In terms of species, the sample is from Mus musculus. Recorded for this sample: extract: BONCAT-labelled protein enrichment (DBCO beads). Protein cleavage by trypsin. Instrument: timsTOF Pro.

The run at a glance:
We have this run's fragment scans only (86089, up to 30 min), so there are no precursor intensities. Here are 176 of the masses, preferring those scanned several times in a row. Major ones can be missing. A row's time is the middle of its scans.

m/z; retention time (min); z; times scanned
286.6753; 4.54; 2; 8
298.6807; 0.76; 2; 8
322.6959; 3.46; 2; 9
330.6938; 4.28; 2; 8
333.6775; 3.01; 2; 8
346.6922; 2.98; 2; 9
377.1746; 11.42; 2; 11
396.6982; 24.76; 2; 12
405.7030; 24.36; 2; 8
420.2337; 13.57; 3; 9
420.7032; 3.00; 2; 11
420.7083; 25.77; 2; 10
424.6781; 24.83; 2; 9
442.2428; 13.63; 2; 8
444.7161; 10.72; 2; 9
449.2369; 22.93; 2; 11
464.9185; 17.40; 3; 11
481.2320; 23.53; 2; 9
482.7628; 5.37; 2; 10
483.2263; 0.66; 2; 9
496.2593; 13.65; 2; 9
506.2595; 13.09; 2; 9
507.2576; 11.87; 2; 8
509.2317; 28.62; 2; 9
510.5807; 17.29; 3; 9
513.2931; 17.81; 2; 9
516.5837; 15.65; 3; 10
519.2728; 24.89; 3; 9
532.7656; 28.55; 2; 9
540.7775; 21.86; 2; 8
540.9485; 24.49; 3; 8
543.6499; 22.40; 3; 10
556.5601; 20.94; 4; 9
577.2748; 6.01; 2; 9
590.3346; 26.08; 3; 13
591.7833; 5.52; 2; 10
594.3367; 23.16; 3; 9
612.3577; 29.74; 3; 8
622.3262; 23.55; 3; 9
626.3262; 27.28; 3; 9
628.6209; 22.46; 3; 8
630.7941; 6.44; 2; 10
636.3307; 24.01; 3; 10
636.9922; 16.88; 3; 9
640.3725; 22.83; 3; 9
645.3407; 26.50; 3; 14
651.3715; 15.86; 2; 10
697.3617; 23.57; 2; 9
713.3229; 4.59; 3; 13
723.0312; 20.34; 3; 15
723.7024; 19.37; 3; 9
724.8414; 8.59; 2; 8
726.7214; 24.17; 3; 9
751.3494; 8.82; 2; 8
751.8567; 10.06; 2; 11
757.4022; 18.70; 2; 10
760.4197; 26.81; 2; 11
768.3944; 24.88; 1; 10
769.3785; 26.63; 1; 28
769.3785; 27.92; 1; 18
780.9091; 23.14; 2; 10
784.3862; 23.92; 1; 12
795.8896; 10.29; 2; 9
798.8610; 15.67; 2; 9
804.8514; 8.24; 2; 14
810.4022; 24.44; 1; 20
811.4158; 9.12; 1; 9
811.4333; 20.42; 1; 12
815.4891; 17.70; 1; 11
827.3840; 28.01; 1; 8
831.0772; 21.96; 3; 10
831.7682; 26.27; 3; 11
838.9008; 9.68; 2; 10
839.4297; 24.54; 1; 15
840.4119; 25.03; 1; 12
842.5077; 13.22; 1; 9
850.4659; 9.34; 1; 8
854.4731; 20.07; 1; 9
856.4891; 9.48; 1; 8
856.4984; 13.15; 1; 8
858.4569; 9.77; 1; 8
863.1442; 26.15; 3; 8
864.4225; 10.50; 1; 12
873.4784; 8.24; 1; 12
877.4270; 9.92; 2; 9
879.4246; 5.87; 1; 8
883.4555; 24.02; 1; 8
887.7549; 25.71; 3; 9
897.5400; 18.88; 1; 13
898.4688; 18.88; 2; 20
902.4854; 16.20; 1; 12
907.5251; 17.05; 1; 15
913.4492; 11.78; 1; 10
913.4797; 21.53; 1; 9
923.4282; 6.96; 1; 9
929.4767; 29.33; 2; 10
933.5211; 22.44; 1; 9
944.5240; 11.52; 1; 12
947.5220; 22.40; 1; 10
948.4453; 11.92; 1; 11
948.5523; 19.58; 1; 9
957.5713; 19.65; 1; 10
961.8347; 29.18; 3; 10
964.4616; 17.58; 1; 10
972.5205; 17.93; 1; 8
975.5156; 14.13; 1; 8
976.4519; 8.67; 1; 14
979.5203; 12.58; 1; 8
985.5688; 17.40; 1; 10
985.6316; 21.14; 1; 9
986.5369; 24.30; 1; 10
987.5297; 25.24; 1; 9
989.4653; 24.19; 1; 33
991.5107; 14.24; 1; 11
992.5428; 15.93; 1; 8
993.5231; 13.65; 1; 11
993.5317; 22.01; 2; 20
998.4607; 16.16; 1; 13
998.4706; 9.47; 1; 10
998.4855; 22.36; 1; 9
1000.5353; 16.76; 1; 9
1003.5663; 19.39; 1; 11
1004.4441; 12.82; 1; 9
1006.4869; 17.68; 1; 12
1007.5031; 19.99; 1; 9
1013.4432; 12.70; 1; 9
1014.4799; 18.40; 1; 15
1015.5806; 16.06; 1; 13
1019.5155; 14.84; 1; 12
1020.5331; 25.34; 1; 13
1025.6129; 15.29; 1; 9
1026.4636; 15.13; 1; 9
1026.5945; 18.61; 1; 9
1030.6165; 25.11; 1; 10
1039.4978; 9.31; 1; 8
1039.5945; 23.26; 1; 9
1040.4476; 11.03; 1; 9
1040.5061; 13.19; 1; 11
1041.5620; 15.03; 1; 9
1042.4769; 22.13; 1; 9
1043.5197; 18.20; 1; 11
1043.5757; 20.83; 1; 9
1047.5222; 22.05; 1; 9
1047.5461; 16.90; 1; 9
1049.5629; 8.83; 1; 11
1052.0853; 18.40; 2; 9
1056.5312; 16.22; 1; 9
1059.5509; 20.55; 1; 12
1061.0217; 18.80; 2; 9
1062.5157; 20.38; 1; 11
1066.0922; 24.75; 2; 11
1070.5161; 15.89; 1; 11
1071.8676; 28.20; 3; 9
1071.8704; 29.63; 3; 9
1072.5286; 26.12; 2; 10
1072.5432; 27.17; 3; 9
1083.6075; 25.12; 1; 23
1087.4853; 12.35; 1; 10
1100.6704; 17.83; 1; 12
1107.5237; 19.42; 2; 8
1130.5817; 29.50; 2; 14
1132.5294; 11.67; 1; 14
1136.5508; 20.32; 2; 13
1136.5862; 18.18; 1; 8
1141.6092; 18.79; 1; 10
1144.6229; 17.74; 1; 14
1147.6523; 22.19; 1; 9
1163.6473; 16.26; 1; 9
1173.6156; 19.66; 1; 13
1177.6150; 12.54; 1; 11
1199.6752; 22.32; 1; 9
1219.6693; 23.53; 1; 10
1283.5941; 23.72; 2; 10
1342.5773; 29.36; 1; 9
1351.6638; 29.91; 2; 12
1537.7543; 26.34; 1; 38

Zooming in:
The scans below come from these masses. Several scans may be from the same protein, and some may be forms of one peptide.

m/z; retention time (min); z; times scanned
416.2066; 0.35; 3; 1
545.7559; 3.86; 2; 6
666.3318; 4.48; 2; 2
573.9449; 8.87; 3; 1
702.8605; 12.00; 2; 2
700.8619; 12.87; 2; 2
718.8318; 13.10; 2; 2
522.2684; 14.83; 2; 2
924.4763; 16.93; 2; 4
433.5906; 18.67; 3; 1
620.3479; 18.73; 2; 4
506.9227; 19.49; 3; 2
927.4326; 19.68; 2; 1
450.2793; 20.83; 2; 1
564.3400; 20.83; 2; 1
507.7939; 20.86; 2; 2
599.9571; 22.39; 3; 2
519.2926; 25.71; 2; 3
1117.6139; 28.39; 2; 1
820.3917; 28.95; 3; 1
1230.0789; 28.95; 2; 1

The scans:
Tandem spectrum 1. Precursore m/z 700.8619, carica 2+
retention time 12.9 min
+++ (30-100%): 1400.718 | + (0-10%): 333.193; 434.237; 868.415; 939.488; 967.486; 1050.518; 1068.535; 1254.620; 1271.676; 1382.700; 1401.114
What each peak is: 333.193 -> y2; 434.237 -> y3; 1271.676 -> y10; 868.415 -> b7; 967.486 -> b8; 1068.535 -> b9; 1254.620 -> b10; 1050.518 -> b9-H2O; 939.488 -> a8; 1400.718 -> precursor
Call: ELRPNEEVTWK (prob. 90%)
Source protein: NADH dehydrogenase [ubiquinone] 1 beta subcomplex subunit 1 (Ndufb1, P0DN34)

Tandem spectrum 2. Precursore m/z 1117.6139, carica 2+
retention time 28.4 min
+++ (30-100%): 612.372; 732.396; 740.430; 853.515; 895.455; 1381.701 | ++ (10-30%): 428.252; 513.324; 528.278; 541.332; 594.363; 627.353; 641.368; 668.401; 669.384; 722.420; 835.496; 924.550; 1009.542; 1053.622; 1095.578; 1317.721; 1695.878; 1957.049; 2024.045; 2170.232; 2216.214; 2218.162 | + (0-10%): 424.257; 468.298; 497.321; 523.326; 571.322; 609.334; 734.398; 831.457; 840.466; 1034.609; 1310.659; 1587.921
What each peak is: 732.396 -> y6; 895.455 -> y7; 1095.578 -> y9; 1310.659 -> y11; 1381.701 -> y12; 428.252 -> b5; 541.332 -> b6; 612.372 -> b7; 669.384 -> b8; 740.430 -> b9; 853.515 -> b10; 924.550 -> b11; 668.401 -> y6-CH4SO; 831.457 -> y7-CH4SO; 523.326 -> b6-H2O; 594.363 -> b7-H2O; 722.420 -> b9-H2O; 835.496 -> b10-H2O; 1034.609 -> b12-H2O
Call: LVAGSLAGAIAQSSIYPM[Oxidation]EVLK (prob. 90%)
Source protein: Mitochondrial adenyl nucleotide antiporter SLC25A25 (Slc25a25, A2ASZ8)

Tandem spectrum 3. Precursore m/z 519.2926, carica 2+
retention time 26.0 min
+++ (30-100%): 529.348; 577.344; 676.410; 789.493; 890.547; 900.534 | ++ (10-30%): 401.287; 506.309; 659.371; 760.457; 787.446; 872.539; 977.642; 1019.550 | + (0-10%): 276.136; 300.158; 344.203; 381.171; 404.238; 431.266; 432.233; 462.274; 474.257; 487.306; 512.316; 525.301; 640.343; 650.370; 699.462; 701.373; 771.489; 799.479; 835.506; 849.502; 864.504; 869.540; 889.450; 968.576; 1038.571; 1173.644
What each peak is: 401.287 -> y3; 529.348 -> y4; 676.410 -> y5; 789.493 -> y6; 890.547 -> y7; 512.316 -> y4-NH3; 872.539 -> y7-H2O; 276.136 -> int(FQ)
Call: M[Oxidation]TLFQLLR (prob. 99%)
Source protein: NADH dehydrogenase [ubiquinone] 1 beta subcomplex subunit 1 (Ndufb1, P0DN34)

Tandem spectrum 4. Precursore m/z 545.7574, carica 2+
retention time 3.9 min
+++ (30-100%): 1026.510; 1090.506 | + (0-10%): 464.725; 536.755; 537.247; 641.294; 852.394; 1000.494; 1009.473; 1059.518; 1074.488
What each peak is: 852.394 -> b8-CH4SO; 536.755 -> precursor-H2O^2+; 537.247 -> precursor-NH3^2+; 1090.506 -> precursor
Call: RGESM[Oxidation]QPNR (prob. 60%)
Source protein: Eukaryotic translation initiation factor 3 subunit G (Eif3g, Q9Z1D1), if the peptide is right

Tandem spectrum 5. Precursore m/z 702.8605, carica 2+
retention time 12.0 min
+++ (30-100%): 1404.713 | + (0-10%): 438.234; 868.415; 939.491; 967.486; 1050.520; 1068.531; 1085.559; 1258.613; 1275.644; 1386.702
What each peak is: 438.234 -> y3; 868.415 -> b7; 967.486 -> b8; 1068.531 -> b9; 1258.613 -> b10; 1050.520 -> b9-H2O; 939.491 -> a8; 1404.713 -> precursor
Call: ELRPNEEVTW[Trp->Kynurenin]K (prob. 40%)
Source protein: NADH dehydrogenase [ubiquinone] 1 beta subcomplex subunit 1 (Ndufb1, P0DN34), if the peptide is right

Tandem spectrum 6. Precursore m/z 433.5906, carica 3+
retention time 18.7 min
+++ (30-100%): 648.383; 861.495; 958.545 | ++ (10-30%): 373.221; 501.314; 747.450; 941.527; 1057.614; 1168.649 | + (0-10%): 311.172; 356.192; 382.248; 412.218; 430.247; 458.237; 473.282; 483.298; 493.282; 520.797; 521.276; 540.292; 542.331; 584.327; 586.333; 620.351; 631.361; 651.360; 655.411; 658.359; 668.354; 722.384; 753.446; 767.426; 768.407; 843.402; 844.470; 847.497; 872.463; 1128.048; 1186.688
What each peak is: 373.221 -> y3; 501.314 -> y4; 648.383 -> y5; 747.450 -> y6; 861.495 -> y7; 958.545 -> y8; 1057.614 -> y9; 356.192 -> y3-NH3; 631.361 -> y5-NH3; 844.470 -> y7-NH3; 941.527 -> y8-NH3; 520.797 -> y9-NH3^2+; 1168.649 -> y10-NH3; 311.172 -> int(VPN); 458.237 -> int(PNVF); 586.333 -> int(PNVFK)
Call: LQVPNVFKPTR (prob. 99%)
Source protein: Electroneutral sodium bicarbonate exchanger 1 (Slc4a8, Q8JZR6)

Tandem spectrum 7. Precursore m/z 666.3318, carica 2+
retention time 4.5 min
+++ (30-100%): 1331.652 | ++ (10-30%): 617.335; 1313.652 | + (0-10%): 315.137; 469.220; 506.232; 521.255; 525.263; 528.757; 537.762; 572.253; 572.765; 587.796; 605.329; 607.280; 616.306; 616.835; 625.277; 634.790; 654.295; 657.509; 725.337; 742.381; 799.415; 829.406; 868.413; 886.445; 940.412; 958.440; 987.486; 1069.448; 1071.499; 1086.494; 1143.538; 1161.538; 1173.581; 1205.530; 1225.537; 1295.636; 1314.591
What each peak is: 605.329 -> y5; 742.381 -> y6; 799.415 -> y7; 886.445 -> y8; 987.486 -> y9; 537.762 -> y10^2+; 1173.581 -> y11; 1071.499 -> b11; 868.413 -> y8-H2O; 528.757 -> y10-H2O^2+; 1331.652 -> precursor
Call: TGVSTSGHTDKNK (prob. 90%)
Source protein: Zinc finger protein 532 (Znf532, Q6NXK2)

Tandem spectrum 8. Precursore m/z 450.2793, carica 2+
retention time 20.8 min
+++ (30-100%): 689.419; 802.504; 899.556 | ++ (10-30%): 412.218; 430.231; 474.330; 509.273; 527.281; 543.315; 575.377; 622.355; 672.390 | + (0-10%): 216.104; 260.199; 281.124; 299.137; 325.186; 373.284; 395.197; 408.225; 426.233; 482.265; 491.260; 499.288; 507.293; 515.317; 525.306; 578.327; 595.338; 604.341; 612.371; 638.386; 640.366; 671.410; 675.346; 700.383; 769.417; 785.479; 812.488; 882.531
What each peak is: 260.199 -> y2; 373.284 -> y3; 474.330 -> y4; 575.377 -> y5; 689.419 -> y6; 802.504 -> y7; 325.186 -> b3; 426.233 -> b4; 527.281 -> b5; 640.366 -> b6; 671.410 -> y6-H2O; 672.390 -> y6-NH3; 785.479 -> y7-NH3; 408.225 -> b4-H2O; 509.273 -> b5-H2O; 622.355 -> b6-H2O; 499.288 -> a5; 612.371 -> a6; 899.556 -> precursor; 430.231 -> int(INTT)
Call: PINTTLLK (prob. 99%)
Source protein: Protein NDRG3 (Ndrg3, Q9QYF9)

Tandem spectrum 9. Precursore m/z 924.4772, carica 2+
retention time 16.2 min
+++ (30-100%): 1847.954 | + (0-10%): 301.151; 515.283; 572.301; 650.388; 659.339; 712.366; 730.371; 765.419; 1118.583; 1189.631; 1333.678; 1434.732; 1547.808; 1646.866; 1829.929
What each peak is: 650.388 -> y5; 765.419 -> y6; 1118.583 -> y9; 1189.631 -> y10; 1333.678 -> y12; 1434.732 -> y13; 1547.808 -> y14; 1646.866 -> y15; 301.151 -> b3; 515.283 -> b5; 572.301 -> b6; 659.339 -> b7; 730.371 -> b8; 712.366 -> b8-H2O; 1847.954 -> precursor
Call: SNVLTGSAPQQDFDKLK (prob. 99%)
Source protein: Zinc finger protein 532 (Znf532, Q6NXK2)

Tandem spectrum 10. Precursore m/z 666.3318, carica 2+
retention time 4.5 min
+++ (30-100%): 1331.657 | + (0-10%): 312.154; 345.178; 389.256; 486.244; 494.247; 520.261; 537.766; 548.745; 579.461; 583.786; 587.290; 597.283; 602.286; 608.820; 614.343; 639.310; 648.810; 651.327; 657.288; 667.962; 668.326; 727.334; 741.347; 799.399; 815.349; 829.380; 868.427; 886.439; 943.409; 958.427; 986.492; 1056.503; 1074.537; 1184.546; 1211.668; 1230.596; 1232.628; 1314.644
Same precursor as scan 7 and at about the same time. Recurring here: that scan's y7, y8 and y10^2+.
What each peak is: 389.256 -> y3; 799.399 -> y7; 886.439 -> y8; 494.247 -> y9^2+; 1074.537 -> y10; 537.766 -> y10^2+; 587.290 -> y11^2+; 1230.596 -> y12; 345.178 -> b4; 727.334 -> b8; 943.409 -> b10; 868.427 -> y8-H2O; 1056.503 -> y10-H2O; 1331.657 -> precursor
Call: TGVSTSGHTDKNK (prob. 99%)
Source protein: Zinc finger protein 532 (Znf532, Q6NXK2)

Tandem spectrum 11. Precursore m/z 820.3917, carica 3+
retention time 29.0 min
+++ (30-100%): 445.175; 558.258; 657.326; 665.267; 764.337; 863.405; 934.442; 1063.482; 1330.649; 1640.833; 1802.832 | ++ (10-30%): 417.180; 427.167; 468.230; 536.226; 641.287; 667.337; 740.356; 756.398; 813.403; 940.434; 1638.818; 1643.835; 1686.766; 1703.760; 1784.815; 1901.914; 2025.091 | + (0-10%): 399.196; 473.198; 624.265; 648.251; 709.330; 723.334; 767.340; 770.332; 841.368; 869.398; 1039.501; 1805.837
What each peak is: 536.226 -> y4; 665.267 -> y5; 764.337 -> y6; 863.405 -> y7; 934.442 -> y8; 1063.482 -> y9; 1330.649 -> y12; 709.330 -> y13^2+; 1703.760 -> y16; 1802.832 -> y17; 1901.914 -> y18; 445.175 -> b4; 558.258 -> b5; 657.326 -> b6; 756.398 -> b7; 1784.815 -> y17-H2O; 427.167 -> b4-H2O; 417.180 -> a4
Call: C[Pyro-carbamidomethyl]STLLVVGDNSPAVEAVVEC[Carbamidomethyl]NSR (prob. 70%)
Source protein: Protein NDRG3 (Ndrg3, Q9QYF9), if the peptide is right

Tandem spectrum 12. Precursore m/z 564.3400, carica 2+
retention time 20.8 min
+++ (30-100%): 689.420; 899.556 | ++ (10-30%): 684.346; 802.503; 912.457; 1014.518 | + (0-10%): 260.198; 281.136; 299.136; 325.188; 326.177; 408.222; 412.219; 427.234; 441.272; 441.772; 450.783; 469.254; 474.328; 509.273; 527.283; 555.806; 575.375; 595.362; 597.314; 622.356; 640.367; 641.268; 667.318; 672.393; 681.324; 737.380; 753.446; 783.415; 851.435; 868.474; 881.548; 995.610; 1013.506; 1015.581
Relative to scan 8, this peptide measures about 228.12 Da heavier. Recurring here: that scan's y2, y4, y5, y6 and y7. Shifted by that mass: scan 8's b6 to 868.474 (b8 here).
What each peak is: 260.198 -> y2; 474.328 -> y4; 575.375 -> y5; 689.420 -> y6; 802.503 -> y7; 899.556 -> y8; 868.474 -> b8; 672.393 -> y6-NH3; 881.548 -> y8-H2O; 441.272 -> y8-H2O^2+; 441.772 -> y8-NH3^2+; 737.380 -> b7-H2O; 325.188 -> int(PIN); 527.283 -> int(PINTT); 640.367 -> int(PINTTL)
Call: LDPINTTLLK (prob. 99%)
Source protein: Protein NDRG3 (Ndrg3, Q9QYF9)

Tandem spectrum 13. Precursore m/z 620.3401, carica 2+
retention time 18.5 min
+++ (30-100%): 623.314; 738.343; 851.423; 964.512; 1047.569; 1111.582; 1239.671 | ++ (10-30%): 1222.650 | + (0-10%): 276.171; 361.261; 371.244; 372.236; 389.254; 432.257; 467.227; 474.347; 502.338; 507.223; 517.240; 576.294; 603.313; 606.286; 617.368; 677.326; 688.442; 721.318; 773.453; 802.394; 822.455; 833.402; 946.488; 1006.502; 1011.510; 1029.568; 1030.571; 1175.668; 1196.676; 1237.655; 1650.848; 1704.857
What each peak is: 467.227 -> y3; 623.314 -> y5; 738.343 -> y6; 851.423 -> y7; 964.512 -> y8; 1111.582 -> y9; 276.171 -> b2; 389.254 -> b3; 502.338 -> b4; 617.368 -> b5; 773.453 -> b7; 507.223 -> y4-NH3; 606.286 -> y5-NH3; 721.318 -> y6-NH3; 946.488 -> y8-H2O; 371.244 -> b3-H2O; 1047.569 -> b9-H2O; 361.261 -> a3; 474.347 -> a4; 1239.671 -> precursor
Call: KFIIDVGYER (prob. 99%)
Source protein: Actin-related protein 3B (Actr3b, Q641P0)

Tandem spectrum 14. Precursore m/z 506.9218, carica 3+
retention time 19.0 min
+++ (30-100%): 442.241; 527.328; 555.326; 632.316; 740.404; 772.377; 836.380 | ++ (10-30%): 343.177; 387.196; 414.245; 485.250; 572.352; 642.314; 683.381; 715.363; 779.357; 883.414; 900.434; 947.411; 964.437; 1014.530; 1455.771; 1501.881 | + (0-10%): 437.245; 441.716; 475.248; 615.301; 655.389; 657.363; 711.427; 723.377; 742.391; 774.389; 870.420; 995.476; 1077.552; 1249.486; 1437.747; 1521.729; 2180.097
What each peak is: 485.250 -> y3; 632.316 -> y4; 779.357 -> y5; 836.380 -> y6; 964.437 -> y7; 343.177 -> b3; 442.241 -> b4; 555.326 -> b5; 683.381 -> b6; 740.404 -> b7; 615.301 -> y4-NH3; 772.377 -> y6-CH4SO; 900.434 -> y7-CH4SO; 947.411 -> y7-NH3; 723.377 -> b7-NH3; 870.420 -> b8-NH3; 414.245 -> a4; 527.328 -> a5; 655.389 -> a6
Call: RDAVLQGM[Oxidation]FYFR (prob. 99%)
Source protein: Glutamate--cysteine ligase catalytic subunit (Gclc, P97494)

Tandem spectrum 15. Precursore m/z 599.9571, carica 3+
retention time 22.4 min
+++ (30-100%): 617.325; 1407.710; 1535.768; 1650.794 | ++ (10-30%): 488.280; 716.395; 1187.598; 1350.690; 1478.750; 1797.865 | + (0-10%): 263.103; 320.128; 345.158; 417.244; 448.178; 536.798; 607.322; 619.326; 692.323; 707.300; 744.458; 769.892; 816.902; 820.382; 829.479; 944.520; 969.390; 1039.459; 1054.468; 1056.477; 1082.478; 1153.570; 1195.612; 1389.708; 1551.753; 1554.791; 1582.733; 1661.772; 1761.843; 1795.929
What each peak is: 417.244 -> y3; 488.280 -> y4; 617.325 -> y5; 716.395 -> y6; 829.479 -> y7; 536.798 -> y9^2+; 1350.690 -> y11; 1407.710 -> y12; 1478.750 -> y13; 1535.768 -> y14; 1650.794 -> y15; 263.103 -> b2; 320.128 -> b3; 448.178 -> b5; 969.390 -> b9; 1082.478 -> b10; 1389.708 -> y12-H2O; 816.902 -> y15-H2O^2+; 1797.865 -> precursor
Call: FDGAGYDKDLVEALER (prob. 99%)
Source protein: Katanin p60 ATPase-containing subunit A-like 1 (Katnal1, Q8K0T4)

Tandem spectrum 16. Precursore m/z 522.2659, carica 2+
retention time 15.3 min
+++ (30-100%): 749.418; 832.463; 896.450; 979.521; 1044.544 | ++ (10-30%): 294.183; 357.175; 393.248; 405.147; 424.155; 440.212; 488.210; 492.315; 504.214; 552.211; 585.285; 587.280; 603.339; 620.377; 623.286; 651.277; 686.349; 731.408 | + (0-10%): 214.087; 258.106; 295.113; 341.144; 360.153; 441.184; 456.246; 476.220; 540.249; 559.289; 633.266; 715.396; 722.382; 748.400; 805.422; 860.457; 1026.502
What each peak is: 294.183 -> y2; 393.248 -> y3; 492.315 -> y4; 620.377 -> y5; 749.418 -> y6; 896.450 -> y7; 295.113 -> b2; 424.155 -> b3; 552.211 -> b4; 651.277 -> b5; 603.339 -> y5-NH3; 731.408 -> y6-H2O; 440.212 -> y7-NH3^2+; 360.153 -> b3-CH4SO; 488.210 -> b4-CH4SO; 587.280 -> b5-CH4SO; 633.266 -> b5-H2O; 686.349 -> b6-CH4SO; 623.286 -> a5; 258.106 -> int(EQ); 357.175 -> int(EQV); 456.246 -> int(EQVV); 504.214 -> int(M[Oxidation]EQV)
Call: FM[Oxidation]EQVVFK (prob. 99%)
Source protein: Actin-related protein 3B (Actr3b, Q641P0)

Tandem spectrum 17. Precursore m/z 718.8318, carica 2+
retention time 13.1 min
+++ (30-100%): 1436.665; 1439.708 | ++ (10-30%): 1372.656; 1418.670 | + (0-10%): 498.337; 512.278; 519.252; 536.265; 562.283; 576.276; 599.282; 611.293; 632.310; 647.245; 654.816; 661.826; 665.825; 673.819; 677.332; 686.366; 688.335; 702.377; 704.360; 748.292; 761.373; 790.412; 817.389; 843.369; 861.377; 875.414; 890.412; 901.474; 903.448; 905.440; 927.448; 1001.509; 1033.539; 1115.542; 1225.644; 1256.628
What each peak is: 519.252 -> y4; 576.276 -> y5; 790.412 -> y7; 905.440 -> y8; 1033.539 -> y9; 647.245 -> b5; 748.292 -> b6; 861.377 -> b7; 512.278 -> y5-CH4SO; 843.369 -> b7-H2O
Call: C[Pyro-carbamidomethyl]PYKDTLGPM[Oxidation]QK (prob. 35%)
Source protein: Eukaryotic translation initiation factor 3 subunit G (Eif3g, Q9Z1D1), if the peptide is right

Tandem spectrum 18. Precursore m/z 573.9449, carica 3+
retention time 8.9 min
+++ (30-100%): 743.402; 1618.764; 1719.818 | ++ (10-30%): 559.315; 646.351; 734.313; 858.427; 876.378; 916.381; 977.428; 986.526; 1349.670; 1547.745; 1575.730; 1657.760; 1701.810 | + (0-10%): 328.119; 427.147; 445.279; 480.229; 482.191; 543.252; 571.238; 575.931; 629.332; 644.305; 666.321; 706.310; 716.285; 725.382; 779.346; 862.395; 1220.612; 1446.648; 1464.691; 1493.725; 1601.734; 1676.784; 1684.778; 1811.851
What each peak is: 646.351 -> y6; 743.402 -> y7; 858.427 -> y8; 666.321 -> y13^2+; 862.395 -> b9; 977.428 -> b10; 629.332 -> y6-NH3; 725.382 -> y7-H2O; 1719.818 -> precursor
Call: MSGLGESSLDPLAAESR (prob. 90%)
Source protein: Nuclear receptor coactivator 3 (Ncoa3, O09000)

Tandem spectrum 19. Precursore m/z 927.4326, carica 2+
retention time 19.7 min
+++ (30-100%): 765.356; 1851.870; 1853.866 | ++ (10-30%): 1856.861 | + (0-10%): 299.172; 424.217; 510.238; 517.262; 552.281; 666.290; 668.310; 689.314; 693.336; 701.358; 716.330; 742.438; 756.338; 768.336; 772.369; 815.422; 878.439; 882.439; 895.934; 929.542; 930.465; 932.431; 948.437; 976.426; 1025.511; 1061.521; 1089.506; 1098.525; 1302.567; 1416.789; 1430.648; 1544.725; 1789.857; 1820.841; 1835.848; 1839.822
What each peak is: 510.238 -> y4; 668.310 -> y6; 765.356 -> y7; 878.439 -> y8; 1098.525 -> y10; 1302.567 -> y12; 1430.648 -> y13; 772.369 -> y14^2+; 424.217 -> b3; 552.281 -> b4; 756.338 -> b6; 976.426 -> b8; 1089.506 -> b9; 701.358 -> y7-CH4SO; 1025.511 -> b9-CH4SO; 1853.866 -> precursor; 299.172 -> int(LQG)
Call: YFLQGM[Oxidation]GYIPSASM[Oxidation]TR (prob. 99%)
Source protein: Protein NDRG3 (Ndrg3, Q9QYF9)

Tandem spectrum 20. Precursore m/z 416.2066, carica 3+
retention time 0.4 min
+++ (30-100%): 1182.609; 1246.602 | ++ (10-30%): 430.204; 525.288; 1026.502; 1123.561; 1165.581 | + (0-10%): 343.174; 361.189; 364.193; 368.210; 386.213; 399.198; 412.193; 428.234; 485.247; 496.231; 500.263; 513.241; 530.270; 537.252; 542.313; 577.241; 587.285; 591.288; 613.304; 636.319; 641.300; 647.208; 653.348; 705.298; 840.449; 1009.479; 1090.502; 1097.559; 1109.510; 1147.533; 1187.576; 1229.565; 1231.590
What each peak is: 542.313 -> y4; 1090.502 -> y9; 343.174 -> b3; 430.204 -> b4; 577.241 -> b5; 705.298 -> b6; 428.234 -> y3-NH3; 525.288 -> y4-NH3; 653.348 -> y5-NH3; 1026.502 -> y9-CH4SO; 537.252 -> y9-NH3^2+; 412.193 -> b4-H2O; 513.241 -> b5-CH4SO; 641.300 -> b6-CH4SO; 1246.602 -> precursor
Call: RGESM[Oxidation]QPNRR (prob. 99%)
Source protein: Eukaryotic translation initiation factor 3 subunit G (Eif3g, Q9Z1D1)

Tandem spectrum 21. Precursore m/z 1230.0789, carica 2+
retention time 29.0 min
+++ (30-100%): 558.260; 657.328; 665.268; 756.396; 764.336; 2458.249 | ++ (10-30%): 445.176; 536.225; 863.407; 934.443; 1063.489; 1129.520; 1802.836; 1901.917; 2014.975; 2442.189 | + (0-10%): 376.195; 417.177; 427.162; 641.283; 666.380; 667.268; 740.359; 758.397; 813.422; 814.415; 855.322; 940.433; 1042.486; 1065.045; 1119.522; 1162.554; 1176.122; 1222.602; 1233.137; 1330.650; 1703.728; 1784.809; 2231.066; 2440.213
What each peak is: 376.195 -> y3; 536.225 -> y4; 665.268 -> y5; 764.336 -> y6; 863.407 -> y7; 934.443 -> y8; 1063.489 -> y9; 1162.554 -> y10; 1330.650 -> y12; 1802.836 -> y17; 1901.917 -> y18; 2014.975 -> y19; 445.176 -> b4; 558.260 -> b5; 657.328 -> b6; 756.396 -> b7; 813.422 -> b8; 1042.486 -> b10; 1129.520 -> b11; 427.162 -> b4-H2O
Call: C[Pyro-carbamidomethyl]STLLVVGDNSPAVEAVVEC[Carbamidomethyl]NSR (prob. 70%)
Source protein: Protein NDRG3 (Ndrg3, Q9QYF9), if the peptide is right

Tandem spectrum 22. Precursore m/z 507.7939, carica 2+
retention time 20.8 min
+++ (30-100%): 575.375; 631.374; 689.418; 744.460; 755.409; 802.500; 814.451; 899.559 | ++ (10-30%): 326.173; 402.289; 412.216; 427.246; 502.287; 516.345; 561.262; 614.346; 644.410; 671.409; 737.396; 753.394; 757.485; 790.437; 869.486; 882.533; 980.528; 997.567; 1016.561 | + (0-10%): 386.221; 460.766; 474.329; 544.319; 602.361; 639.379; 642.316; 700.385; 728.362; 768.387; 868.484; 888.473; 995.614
Relative to scan 12, this peptide measures about 113.09 Da lighter. Shared peaks include that scan's y4, y5, y6, y7 and y8.
What each peak is: 474.329 -> y4; 575.375 -> y5; 689.418 -> y6; 802.500 -> y7; 899.559 -> y8; 326.173 -> b3; 642.316 -> b6; 868.484 -> b8; 671.409 -> y6-H2O; 882.533 -> y8-NH3; 737.396 -> b7-H2O
Call: DPINTTLLK (prob. 99%)
Source protein: Protein NDRG3 (Ndrg3, Q9QYF9)

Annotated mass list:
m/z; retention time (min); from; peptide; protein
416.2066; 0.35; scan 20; RGESM[Oxidation]QPNRR; Eif3g
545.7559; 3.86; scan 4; RGESM[Oxidation]QPNR (uncertain); Eif3g, if the peptide is right
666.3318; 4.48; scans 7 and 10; TGVSTSGHTDKNK; Znf532
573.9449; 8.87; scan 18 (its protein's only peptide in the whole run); MSGLGESSLDPLAAESR; Ncoa3 (rests on one peptide)
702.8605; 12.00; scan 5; ELRPNEEVTW[Trp->Kynurenin]K (only a guess); Ndufb1, if the peptide is right
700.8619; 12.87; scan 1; ELRPNEEVTWK; Ndufb1
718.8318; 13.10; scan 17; C[Pyro-carbamidomethyl]PYKDTLGPM[Oxidation]QK (only a guess); Eif3g, if the peptide is right
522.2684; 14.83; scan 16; FM[Oxidation]EQVVFK; Actr3b
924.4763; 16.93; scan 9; SNVLTGSAPQQDFDKLK; Znf532
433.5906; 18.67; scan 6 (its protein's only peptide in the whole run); LQVPNVFKPTR; Slc4a8 (rests on one peptide)
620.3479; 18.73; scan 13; KFIIDVGYER; Actr3b
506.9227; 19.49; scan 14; RDAVLQGM[Oxidation]FYFR; Gclc
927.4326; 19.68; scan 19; YFLQGM[Oxidation]GYIPSASM[Oxidation]TR; Ndrg3
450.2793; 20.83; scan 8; PINTTLLK; Ndrg3
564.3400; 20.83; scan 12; LDPINTTLLK; Ndrg3
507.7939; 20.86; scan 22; DPINTTLLK; Ndrg3
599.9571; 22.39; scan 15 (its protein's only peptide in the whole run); FDGAGYDKDLVEALER; Katnal1 (rests on one peptide)
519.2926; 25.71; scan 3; M[Oxidation]TLFQLLR; Ndufb1
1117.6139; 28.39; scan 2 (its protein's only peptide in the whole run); LVAGSLAGAIAQSSIYPM[Oxidation]EVLK; Slc25a25 (rests on one peptide)
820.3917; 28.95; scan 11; C[Pyro-carbamidomethyl]STLLVVGDNSPAVEAVVEC[Carbamidomethyl]NSR (uncertain); Ndrg3, if the peptide is right
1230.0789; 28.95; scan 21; C[Pyro-carbamidomethyl]STLLVVGDNSPAVEAVVEC[Carbamidomethyl]NSR (uncertain); Ndrg3, if the peptide is right

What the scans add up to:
- Scans 1 and 3: 2 peptides of NADH dehydrogenase [ubiquinone] 1 beta subcomplex subunit 1 (Ndufb1, P0DN34). These scans cover residues 1-8 and 47-57 of its 57 residues. Scan 5 may belong here too.
- Scans 7, 9 and 10: 2 peptides of Zinc finger protein 532 (Znf532, Q6NXK2). These scans cover residues 161-177 and 187-199 of its 1036 residues.
- Scans 8, 12, 19 and 22: 4 peptides of Protein NDRG3 (Ndrg3, Q9QYF9). These scans cover residues 277-286 and 308-323 of its 375 residues. Scans 11 and 21 may belong here too.
- Scans 13 and 16: 2 peptides of Actin-related protein 3B (Actr3b, Q641P0). These scans cover residues 92-99 and 266-275 of its 418 residues.